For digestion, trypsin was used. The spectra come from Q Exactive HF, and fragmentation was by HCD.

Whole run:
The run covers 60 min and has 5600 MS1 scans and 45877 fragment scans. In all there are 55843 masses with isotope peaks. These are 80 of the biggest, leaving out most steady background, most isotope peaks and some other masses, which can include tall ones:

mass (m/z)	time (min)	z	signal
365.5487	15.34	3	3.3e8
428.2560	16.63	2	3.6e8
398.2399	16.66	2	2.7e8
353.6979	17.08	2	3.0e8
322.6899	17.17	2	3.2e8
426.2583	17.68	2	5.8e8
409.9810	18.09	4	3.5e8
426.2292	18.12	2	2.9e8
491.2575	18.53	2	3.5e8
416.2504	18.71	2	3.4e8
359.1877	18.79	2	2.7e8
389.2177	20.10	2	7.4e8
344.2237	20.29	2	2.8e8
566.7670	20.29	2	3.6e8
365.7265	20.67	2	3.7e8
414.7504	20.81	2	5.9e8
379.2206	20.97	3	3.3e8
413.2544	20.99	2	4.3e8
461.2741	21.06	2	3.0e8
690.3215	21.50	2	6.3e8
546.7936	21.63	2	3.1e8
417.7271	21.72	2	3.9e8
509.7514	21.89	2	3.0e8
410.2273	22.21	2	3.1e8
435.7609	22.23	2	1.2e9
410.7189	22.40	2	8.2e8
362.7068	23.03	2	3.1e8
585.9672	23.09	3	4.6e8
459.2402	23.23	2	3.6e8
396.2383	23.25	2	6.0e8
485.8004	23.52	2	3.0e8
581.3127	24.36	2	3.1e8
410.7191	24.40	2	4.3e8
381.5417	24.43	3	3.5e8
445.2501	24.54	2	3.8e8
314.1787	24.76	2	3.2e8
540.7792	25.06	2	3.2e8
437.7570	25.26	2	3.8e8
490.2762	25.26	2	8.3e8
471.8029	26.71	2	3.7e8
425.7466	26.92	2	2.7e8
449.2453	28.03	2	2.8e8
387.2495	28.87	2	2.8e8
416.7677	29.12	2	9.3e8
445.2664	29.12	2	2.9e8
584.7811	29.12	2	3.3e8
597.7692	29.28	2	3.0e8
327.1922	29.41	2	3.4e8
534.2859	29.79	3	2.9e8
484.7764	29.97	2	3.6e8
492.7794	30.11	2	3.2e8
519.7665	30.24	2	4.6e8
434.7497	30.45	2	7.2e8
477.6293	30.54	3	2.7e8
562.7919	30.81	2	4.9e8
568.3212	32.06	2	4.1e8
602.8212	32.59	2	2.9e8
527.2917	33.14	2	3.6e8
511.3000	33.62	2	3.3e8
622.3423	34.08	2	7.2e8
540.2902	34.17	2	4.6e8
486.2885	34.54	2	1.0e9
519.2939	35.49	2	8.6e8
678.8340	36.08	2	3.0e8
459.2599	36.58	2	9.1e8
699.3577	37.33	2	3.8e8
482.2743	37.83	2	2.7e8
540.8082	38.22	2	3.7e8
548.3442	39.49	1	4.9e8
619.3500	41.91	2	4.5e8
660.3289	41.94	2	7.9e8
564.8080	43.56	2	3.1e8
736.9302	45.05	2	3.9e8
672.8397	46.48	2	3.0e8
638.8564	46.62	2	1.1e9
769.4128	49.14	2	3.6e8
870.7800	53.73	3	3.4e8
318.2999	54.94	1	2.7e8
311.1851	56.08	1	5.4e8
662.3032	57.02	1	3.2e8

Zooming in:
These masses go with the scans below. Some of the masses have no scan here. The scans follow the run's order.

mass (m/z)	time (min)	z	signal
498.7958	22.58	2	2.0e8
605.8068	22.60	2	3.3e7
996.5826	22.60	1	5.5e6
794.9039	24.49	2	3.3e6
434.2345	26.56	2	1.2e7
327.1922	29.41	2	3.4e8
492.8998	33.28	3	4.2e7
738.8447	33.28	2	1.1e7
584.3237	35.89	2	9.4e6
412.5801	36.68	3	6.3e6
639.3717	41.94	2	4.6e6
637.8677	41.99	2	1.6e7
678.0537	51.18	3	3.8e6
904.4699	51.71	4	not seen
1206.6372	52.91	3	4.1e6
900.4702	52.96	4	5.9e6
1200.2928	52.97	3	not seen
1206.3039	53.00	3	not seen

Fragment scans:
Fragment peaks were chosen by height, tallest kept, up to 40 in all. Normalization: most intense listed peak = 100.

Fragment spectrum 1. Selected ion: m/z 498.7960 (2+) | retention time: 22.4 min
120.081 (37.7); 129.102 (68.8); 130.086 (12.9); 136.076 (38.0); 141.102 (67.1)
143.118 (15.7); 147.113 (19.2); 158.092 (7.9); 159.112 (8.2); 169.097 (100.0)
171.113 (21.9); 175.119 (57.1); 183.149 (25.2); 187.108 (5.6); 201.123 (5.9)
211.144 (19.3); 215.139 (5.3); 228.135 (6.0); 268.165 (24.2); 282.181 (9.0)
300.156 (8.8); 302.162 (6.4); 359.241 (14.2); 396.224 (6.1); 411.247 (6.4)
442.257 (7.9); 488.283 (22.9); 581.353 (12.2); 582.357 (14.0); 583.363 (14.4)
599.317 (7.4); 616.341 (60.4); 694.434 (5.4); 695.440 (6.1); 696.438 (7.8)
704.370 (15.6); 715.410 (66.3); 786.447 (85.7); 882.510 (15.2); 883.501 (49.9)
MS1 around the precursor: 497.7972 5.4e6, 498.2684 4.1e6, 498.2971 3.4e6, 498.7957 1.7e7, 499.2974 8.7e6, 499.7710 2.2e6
Peak annotations:
ion	m/z
y1	175.119
y3	359.241
y4	488.283
y5	616.341
y6	715.410
y7	786.447
y8	883.501
y8^2	442.257
b2	211.144
b3	282.181
y1-NH3	158.092
y5-NH3	599.317
a2	183.149
int(PA-CO)	141.102
int(AV-CO)	143.118
int(PA)	169.097
int(AV)	171.113
int(VQ)	228.135
int(PAV)	268.165
int(PAVQ)	396.224
Best match: IPAVQEAIR - firm, 99%

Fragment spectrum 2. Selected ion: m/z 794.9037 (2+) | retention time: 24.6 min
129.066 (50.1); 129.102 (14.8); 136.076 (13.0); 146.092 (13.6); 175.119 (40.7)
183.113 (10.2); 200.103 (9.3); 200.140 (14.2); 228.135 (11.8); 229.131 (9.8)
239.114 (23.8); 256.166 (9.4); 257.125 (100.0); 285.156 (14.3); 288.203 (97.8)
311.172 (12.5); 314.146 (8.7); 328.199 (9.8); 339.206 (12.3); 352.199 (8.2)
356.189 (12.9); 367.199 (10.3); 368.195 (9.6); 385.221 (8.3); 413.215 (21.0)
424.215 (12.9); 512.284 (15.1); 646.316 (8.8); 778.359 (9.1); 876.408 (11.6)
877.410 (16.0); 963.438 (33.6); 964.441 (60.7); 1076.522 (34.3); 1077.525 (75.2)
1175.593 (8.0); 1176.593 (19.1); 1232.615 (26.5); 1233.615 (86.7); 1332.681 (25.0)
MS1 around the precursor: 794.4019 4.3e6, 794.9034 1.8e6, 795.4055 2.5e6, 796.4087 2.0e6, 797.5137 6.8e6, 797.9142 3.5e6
Peak annotations:
ion	m/z
y1	175.119
y2	288.203
y5	646.316
y7	876.408
y8	963.438
y9	1076.522
y10	1175.593
y11	1232.615
b2	129.066
b3	257.125
b5	413.215
b6	512.284
y3-H2O	385.221
b3-H2O	239.114
a3	229.131
int(AQ)	200.103
int(QV-CO)	200.140
int(QV)	228.135
int(VGV)	256.166
int(QVG)	285.156
y7 iso1	877.410
y8 iso1	964.441
y9 iso1	1077.525
y10 iso1	1176.593
y11 iso1	1233.615
Best match: GAQVGVLSTENEDIR selected as M+1 - firm, 99%

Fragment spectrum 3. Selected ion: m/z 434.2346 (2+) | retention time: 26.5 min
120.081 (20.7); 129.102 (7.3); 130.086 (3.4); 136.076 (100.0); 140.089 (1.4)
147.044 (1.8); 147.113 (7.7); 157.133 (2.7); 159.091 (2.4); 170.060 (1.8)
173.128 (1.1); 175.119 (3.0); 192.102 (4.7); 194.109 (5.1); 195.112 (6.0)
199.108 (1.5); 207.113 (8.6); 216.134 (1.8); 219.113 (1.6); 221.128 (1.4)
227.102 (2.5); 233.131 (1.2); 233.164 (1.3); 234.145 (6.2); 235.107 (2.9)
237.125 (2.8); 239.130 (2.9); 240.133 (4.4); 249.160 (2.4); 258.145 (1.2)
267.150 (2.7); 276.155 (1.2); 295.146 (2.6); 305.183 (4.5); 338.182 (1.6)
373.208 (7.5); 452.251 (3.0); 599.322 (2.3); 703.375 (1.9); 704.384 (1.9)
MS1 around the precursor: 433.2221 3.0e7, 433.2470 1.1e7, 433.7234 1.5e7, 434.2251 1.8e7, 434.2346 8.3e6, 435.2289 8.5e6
Peak annotations:
ion	m/z
y1	147.113
y2	276.155
y3	373.208
b2	235.107
y1-H2O	129.102
y1-NH3	130.086
y2-H2O	258.145
a2	207.113
int(PE-CO)	199.108
int(AF)	219.113
int(PE)	227.102
imm. F	120.081
imm. Y	136.076
Best match: YAFLPEK - good, 90%

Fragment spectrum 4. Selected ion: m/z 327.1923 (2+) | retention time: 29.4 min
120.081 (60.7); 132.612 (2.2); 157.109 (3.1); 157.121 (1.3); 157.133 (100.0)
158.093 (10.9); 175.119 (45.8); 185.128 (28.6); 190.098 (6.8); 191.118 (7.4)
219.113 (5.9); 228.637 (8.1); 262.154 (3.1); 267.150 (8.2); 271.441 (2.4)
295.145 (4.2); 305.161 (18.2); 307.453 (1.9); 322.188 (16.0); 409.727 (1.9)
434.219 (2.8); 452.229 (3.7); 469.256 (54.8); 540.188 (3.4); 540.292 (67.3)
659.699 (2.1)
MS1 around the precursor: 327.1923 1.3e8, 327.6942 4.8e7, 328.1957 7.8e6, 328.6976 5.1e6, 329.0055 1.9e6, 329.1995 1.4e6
Peak annotations: none
Best match: no reliable match

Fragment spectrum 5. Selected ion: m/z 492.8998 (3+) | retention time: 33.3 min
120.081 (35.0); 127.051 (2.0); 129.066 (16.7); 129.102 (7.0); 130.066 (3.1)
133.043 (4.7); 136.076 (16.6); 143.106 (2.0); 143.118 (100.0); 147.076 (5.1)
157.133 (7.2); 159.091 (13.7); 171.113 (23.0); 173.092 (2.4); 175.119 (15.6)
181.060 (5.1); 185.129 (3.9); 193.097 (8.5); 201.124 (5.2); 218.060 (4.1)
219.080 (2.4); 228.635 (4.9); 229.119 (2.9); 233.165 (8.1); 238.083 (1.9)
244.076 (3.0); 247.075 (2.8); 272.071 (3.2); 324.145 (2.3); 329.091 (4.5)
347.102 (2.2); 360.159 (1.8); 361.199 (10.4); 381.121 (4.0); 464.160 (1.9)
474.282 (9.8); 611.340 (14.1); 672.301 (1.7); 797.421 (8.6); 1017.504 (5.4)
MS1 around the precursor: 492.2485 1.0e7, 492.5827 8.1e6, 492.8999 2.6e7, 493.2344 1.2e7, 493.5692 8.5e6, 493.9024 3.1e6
Peak annotations:
ion	m/z
y1	175.119
y2	361.199
y3	474.282
y4	611.340
y5	797.421
y7	1017.504
b2	171.113
a2	143.118
int(VE-CO)	201.124
int(C[Carbamidomethyl]G)	218.060
int(VE)	229.119
int(WH)	324.145
int(EC[Carbamidomethyl]G-H2O)	329.091
int(EC[Carbamidomethyl]G)	347.102
int(C[Carbamidomethyl]GY)	381.121
imm. C(cam)	133.043
imm. Y	136.076
imm. W	159.091
Best match: AVEC[Carbamidomethyl]GYWHLWR - firm, 99%

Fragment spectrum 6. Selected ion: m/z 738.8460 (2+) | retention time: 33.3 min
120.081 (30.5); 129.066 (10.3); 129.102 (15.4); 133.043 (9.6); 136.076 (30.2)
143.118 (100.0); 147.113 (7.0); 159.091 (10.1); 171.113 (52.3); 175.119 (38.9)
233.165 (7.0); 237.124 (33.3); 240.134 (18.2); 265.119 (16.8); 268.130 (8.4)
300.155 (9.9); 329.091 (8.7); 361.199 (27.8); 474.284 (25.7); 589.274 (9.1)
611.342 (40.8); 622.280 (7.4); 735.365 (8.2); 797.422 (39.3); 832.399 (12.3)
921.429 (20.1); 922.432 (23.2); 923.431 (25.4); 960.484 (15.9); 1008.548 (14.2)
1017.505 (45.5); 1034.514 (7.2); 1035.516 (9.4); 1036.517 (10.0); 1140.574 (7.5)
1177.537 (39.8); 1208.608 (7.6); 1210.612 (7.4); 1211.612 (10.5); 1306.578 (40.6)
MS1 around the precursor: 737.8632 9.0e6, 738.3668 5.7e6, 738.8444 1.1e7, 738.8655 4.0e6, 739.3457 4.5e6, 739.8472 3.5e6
The same neutral mass as scan 5, in a different charge state and at about the same time. Shared peaks include that scan's b2, y1, y2, y3, y4, y5 and y7.
Peak annotations:
ion	m/z
y1	175.119
y2	361.199
y3	474.284
y4	611.342
y5	797.422
y6	960.484
y7	1017.505
y8	1177.537
y8^2	589.274
y9	1306.578
b2	171.113
b3	300.155
a2	143.118
imm. C(cam)	133.043
imm. Y	136.076
imm. W	159.091
Best match: AVEC[Carbamidomethyl]GYWHLWR - firm, 99%

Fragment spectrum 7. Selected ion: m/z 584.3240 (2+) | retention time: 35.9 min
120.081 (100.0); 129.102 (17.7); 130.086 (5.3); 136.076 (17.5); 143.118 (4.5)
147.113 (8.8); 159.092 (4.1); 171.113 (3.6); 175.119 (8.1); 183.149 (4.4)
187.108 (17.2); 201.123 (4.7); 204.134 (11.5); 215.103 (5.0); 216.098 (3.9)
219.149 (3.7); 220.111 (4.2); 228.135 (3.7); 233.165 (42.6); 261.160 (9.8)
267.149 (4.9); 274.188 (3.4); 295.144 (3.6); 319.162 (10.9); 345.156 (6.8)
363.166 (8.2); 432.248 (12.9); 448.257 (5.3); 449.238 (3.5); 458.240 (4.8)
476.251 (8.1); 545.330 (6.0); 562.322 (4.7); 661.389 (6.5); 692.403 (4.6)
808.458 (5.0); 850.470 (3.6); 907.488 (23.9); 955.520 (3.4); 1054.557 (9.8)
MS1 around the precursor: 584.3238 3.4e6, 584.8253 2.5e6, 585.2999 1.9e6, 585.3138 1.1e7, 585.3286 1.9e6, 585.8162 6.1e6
Peak annotations:
ion	m/z
y1	147.113
y2	204.134
y3	319.162
y4	432.248
y5	545.330
y6	692.403
y8	850.470
y9	907.488
y10	1054.557
b2	261.160
b5	476.251
y1-H2O	129.102
y1-NH3	130.086
y2-NH3	187.108
b5-H2O	458.240
a2	233.165
a5	448.257
int(GGT)	216.098
int(FGGT)	363.166
imm. F	120.081
Best match: IFGGTFIIDGK - firm, 99%

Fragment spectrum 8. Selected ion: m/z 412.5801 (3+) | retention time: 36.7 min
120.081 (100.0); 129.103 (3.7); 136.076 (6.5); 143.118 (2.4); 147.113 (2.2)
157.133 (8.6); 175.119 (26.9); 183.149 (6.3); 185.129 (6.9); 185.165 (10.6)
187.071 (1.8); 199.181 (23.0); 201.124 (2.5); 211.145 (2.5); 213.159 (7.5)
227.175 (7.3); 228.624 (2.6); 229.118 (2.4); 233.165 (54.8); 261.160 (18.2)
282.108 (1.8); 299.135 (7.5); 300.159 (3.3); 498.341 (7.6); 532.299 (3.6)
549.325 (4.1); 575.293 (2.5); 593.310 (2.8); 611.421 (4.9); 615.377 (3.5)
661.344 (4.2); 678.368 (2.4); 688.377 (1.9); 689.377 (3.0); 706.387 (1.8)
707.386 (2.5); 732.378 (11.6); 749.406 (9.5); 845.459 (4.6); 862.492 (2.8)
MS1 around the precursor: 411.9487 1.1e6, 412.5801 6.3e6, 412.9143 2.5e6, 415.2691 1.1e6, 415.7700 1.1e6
Peak annotations:
ion	m/z
y1	175.119
y4	549.325
y5	678.368
y6	749.406
y7	862.492
b2	261.160
y4-NH3	532.299
y5-NH3	661.344
y6-NH3	732.378
y7-NH3	845.459
a2	233.165
int(IA-CO)	157.133
int(IA)	185.129
int(II-CO)	199.181
int(II)	227.175
imm. F	120.081
Best match: LFIIAEAFRR - firm, 99%

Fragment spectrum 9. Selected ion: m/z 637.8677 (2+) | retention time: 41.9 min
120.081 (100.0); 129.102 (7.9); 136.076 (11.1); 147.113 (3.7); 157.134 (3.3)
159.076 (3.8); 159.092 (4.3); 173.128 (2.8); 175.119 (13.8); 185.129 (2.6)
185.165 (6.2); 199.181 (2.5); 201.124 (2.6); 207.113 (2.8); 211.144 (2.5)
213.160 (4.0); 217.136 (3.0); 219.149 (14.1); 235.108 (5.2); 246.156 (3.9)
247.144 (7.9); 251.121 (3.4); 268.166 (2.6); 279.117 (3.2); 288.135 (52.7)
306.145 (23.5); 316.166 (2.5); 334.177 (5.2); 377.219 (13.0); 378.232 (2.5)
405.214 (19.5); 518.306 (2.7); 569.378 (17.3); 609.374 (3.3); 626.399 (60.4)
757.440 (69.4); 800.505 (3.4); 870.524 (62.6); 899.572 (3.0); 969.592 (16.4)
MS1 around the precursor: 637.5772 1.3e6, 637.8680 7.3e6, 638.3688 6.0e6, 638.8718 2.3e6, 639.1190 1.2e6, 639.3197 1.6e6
Peak annotations:
ion	m/z
y1	175.119
y2	246.156
y5	569.378
y6	626.399
y7	757.440
y8	870.524
y9	969.592
b2	159.076
b3	306.145
b4	405.214
y6-NH3	609.374
b3-H2O	288.135
a4	377.219
int(LA-CO)	157.134
int(LA)	185.129
int(VI-CO)	185.165
int(SF-CO)	207.113
int(PL)	211.144
int(VI)	213.160
int(FV-CO)	219.149
int(SF)	235.108
int(FV)	247.144
int(GPL)	268.166
int(SFV-H2O)	316.166
int(SFV)	334.177
imm. F	120.081
Best match: ASFVIMGPLLAR - firm, 99%

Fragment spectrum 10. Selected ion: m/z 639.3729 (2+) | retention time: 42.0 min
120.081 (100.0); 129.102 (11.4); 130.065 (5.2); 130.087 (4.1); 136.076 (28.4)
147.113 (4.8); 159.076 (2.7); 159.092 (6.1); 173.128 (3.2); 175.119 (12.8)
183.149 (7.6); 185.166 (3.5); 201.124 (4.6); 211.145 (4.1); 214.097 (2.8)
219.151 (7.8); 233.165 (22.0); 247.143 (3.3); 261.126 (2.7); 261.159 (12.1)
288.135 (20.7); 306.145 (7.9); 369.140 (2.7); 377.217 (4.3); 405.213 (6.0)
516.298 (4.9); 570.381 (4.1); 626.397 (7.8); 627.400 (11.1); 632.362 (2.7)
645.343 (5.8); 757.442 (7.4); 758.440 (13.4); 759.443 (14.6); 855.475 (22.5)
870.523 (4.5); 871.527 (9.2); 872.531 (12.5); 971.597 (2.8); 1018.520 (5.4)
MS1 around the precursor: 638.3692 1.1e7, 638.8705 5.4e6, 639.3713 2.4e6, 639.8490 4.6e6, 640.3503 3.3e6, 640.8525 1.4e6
Peak annotations:
ion	m/z
y1	175.119
y6	626.397
y7	757.442
y8	870.523
b2	159.076
b3	306.145
b4	405.213
b3-H2O	288.135
a4	377.217
int(PL-CO)	183.149
int(PL)	211.145
int(FV-CO)	219.151
int(FV)	247.143
imm. F	120.081
y6 iso1	627.400
y7 iso1	758.440
y7 iso2	759.443
y8 iso1	871.527
y8 iso2	872.531
Best match: ASFVIMGPLLAR selected as M+3 - firm, 99%

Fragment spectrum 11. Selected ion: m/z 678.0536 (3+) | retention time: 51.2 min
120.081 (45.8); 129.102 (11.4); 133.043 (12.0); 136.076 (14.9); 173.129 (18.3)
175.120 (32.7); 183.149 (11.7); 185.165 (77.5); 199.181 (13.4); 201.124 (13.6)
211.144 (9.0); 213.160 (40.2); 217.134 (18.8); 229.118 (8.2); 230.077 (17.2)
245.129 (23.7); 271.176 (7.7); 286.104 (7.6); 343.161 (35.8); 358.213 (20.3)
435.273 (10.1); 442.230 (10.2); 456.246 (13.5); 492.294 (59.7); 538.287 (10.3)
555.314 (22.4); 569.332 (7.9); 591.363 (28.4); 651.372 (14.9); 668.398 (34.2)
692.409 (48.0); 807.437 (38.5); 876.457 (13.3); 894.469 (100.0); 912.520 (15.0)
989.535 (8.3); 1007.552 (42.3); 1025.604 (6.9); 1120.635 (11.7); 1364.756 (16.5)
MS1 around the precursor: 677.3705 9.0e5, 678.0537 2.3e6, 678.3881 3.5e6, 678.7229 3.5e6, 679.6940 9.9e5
Peak annotations:
ion	m/z
y1	175.120
y3	435.273
y4	492.294
y5	591.363
y6	692.409
y7	807.437
y8	894.469
y9	1007.552
y10	1120.635
y12	1364.756
b2	213.160
b5	555.314
b6	668.398
b8	912.520
b9	1025.604
y2-NH3	271.176
y8-H2O	876.457
y9-H2O	989.535
b5-NH3	538.287
b6-NH3	651.372
a2	185.165
int(LS-CO)	173.129
int(LP-CO)	183.149
int(LS)	201.124
int(LP)	211.144
int(PF-CO)	217.134
int(ID)	229.118
int(DN)	230.077
int(PF)	245.129
int(IDN)	343.161
int(LPF)	358.213
int(IIDN)	456.246
imm. F	120.081
Best match: VIIDNLPFLLSDTVGFIR - firm, 99%

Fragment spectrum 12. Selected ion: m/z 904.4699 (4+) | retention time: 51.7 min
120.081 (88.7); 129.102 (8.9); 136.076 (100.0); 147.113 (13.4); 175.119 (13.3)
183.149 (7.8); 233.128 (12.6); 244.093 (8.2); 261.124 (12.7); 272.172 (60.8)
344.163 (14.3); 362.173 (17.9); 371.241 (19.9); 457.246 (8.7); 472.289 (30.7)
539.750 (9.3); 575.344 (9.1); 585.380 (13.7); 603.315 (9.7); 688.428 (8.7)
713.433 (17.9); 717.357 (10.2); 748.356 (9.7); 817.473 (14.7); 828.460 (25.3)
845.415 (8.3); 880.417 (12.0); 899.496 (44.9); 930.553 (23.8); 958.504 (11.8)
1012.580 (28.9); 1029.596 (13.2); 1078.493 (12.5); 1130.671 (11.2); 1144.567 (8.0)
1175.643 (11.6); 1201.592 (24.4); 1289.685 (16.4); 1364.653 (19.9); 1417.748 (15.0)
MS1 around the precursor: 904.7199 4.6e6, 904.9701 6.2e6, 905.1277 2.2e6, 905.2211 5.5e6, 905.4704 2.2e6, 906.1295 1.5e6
Peak annotations:
ion	m/z
y1	175.119
y2	272.172
y3	371.241
y4	472.289
y6	713.433
y7	828.460
y8	899.496
y9	1012.580
y10	1175.643
y11	1289.685
y12	1417.748
b9	845.415
b10	958.504
b12	1144.567
b13	1201.592
b14	1364.653
int(PY-CO)	233.128
int(DQ)	244.093
int(PY)	261.124
int(PYT-H2O)	344.163
int(PYT)	362.173
int(PYTIQ)	603.315
int(PYTIQN)	717.357
imm. F	120.081
imm. Y	136.076
Best match: LGASALM[Oxidation]QGLADGYFVLPYTIQNYLADQITVPR - firm, 99%

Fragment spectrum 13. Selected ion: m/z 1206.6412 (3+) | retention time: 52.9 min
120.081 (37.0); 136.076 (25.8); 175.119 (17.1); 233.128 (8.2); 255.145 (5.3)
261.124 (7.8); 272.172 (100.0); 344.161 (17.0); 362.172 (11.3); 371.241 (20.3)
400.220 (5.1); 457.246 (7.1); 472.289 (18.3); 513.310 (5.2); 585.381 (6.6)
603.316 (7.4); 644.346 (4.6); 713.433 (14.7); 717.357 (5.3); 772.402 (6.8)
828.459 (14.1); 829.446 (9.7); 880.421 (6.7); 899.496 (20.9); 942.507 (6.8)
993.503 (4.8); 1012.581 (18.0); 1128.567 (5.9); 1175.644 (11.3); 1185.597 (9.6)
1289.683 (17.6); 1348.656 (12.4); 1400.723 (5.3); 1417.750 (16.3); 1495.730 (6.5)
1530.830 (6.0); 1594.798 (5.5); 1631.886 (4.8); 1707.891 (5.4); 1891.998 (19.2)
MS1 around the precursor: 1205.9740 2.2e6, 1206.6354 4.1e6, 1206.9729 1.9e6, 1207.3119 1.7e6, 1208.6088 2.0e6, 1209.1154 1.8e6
Peak annotations:
ion	m/z
y1	175.119
y2	272.172
y3	371.241
y4	472.289
y6	713.433
y7	828.459
y8	899.496
y9	1012.581
y10	1175.644
y11	1289.683
y12	1417.750
y13	1530.830
y14	1631.886
b5	400.220
b6	513.310
b7	644.346
b8	772.402
b10	942.507
b12	1128.567
b13	1185.597
b14	1348.656
b15	1495.730
b16	1594.798
b17	1707.891
y2-NH3	255.145
y12-NH3	1400.723
imm. F	120.081
imm. Y	136.076
Best match: LGASALMQGLADGYFVLP[Oxidation]YTIQNYLADQITVPR selected as M+3 - good, 90%

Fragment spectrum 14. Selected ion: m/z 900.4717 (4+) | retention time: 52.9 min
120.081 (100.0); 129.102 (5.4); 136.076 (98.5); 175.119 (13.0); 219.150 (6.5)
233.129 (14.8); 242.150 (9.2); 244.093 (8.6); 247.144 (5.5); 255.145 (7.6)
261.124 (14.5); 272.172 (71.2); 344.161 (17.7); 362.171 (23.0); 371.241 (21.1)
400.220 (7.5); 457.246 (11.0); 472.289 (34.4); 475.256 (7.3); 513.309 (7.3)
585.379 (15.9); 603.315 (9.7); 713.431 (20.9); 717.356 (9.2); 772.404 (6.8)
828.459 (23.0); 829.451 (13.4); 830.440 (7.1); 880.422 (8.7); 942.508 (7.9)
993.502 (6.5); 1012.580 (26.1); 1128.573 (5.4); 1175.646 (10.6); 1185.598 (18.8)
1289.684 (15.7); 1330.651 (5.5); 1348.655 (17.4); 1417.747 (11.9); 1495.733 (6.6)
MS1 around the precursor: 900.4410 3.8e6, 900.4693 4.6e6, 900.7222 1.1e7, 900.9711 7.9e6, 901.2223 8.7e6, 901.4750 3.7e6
Compared with scan 12, the neutral mass is about 15.99 Da lighter. Shared peaks include that scan's y3, y4, y6, y7, y9, y10, y11 and y12. Shifted by that mass: scan 12's b10 to 942.508, b12 to 1128.573, b13 to 1185.598, b14 to 1348.655.
Peak annotations:
ion	m/z
y1	175.119
y2	272.172
y3	371.241
y4	472.289
y5	585.379
y6	713.431
y7	828.459
y9	1012.580
y10	1175.646
y11	1289.684
y12	1417.747
b3	242.150
b5	400.220
b6	513.309
b8	772.404
b10	942.508
b12	1128.573
b13	1185.598
b14	1348.655
b15	1495.733
y2-NH3	255.145
b14-H2O	1330.651
int(FV-CO)	219.150
int(PY-CO)	233.129
int(DQ)	244.093
int(FV)	247.144
int(PY)	261.124
int(PYT-H2O)	344.161
int(PYT)	362.171
int(LPYT)	475.256
int(PYTIQ)	603.315
int(PYTIQN)	717.356
imm. F	120.081
imm. Y	136.076
Best match: LGASALMQGLADGYFVLPYTIQNYLADQITVPR - firm, 99%

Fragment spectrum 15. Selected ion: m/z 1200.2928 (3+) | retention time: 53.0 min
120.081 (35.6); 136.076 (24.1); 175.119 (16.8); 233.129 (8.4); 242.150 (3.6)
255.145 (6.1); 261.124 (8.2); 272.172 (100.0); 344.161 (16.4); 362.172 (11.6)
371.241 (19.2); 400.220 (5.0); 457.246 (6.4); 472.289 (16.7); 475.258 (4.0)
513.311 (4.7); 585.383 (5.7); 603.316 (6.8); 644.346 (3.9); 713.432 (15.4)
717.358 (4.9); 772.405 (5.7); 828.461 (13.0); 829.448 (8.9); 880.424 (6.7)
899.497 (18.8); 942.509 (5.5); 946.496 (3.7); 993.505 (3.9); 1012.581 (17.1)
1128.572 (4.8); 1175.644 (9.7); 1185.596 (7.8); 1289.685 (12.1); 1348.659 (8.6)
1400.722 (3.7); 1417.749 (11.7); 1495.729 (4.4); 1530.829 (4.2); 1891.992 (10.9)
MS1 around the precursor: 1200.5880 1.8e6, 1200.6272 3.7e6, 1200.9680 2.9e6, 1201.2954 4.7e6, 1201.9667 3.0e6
The same neutral mass as scan 14, at another charge and at about the same time. Shared peaks include scan 14's y3, y4, y6, y7, y9, y10, y11 and y12.
Peak annotations:
ion	m/z
y1	175.119
y2	272.172
y3	371.241
y4	472.289
y6	713.432
y7	828.461
y8	899.497
y9	1012.581
y10	1175.644
y11	1289.685
y12	1417.749
y13	1530.829
y16	1891.992
y16^2	946.496
b3	242.150
b5	400.220
b7	644.346
b8	772.405
b10	942.509
b12	1128.572
b13	1185.596
b14	1348.659
b15	1495.729
y2-NH3	255.145
y12-NH3	1400.722
int(PY-CO)	233.129
int(PY)	261.124
int(PYT-H2O)	344.161
int(PYT)	362.172
int(LPYT)	475.258
int(PYTIQ)	603.316
int(PYTIQN)	717.358
imm. F	120.081
imm. Y	136.076
Best match: LGASALMQGLADGYFVLPYTIQNYLADQITVPR - firm, 99%

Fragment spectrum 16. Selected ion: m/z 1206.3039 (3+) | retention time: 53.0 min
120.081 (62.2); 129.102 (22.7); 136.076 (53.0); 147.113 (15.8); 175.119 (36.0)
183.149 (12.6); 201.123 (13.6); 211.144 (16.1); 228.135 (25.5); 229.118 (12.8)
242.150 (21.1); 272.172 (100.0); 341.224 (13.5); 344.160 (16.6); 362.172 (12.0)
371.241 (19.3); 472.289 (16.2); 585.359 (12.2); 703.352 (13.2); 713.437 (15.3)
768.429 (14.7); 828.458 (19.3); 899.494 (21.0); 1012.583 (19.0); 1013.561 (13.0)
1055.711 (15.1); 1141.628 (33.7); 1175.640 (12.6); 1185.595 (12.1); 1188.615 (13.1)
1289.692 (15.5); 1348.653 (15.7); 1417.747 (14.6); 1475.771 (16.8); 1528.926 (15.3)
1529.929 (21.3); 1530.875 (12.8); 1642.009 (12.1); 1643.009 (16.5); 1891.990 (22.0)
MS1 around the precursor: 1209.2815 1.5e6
Peak annotations:
ion	m/z
y1	175.119
y2	272.172
y3	371.241
y4	472.289
y6	713.437
y7	828.458
y8	899.494
y9	1012.583
y10	1175.640
y11	1289.692
y12	1417.747
y16	1891.990
b3	242.150
y4-NH3^2	228.135
int(LP-CO)	183.149
int(TV)	201.123
int(LP)	211.144
int(PYT-H2O)	344.160
int(PYT)	362.172
imm. F	120.081
imm. Y	136.076
Best match: LGASALM[Oxidation]QGLADGYFVLPYTIQNYLADQITVPR selected as M+2 - good, 85%

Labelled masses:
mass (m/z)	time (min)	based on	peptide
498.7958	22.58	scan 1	IPAVQEAIR
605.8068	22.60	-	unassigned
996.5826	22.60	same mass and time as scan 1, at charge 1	IPAVQEAIR
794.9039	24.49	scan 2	GAQVGVLSTENEDIR selected as M+1
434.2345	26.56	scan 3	YAFLPEK
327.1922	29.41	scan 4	unassigned
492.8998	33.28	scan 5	AVEC[Carbamidomethyl]GYWHLWR
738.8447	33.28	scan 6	AVEC[Carbamidomethyl]GYWHLWR
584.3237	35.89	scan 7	IFGGTFIIDGK
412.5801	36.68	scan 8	LFIIAEAFRR
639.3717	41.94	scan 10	ASFVIMGPLLAR selected as M+3
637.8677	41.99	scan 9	ASFVIMGPLLAR
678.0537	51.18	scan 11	VIIDNLPFLLSDTVGFIR
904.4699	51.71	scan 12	LGASALM[Oxidation]QGLADGYFVLPYTIQNYLADQITVPR
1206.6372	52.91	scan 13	LGASALMQGLADGYFVLP[Oxidation]YTIQNYLADQITVPR selected as M+3
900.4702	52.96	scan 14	LGASALMQGLADGYFVLPYTIQNYLADQITVPR
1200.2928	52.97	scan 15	LGASALMQGLADGYFVLPYTIQNYLADQITVPR
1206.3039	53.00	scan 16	LGASALM[Oxidation]QGLADGYFVLPYTIQNYLADQITVPR selected as M+2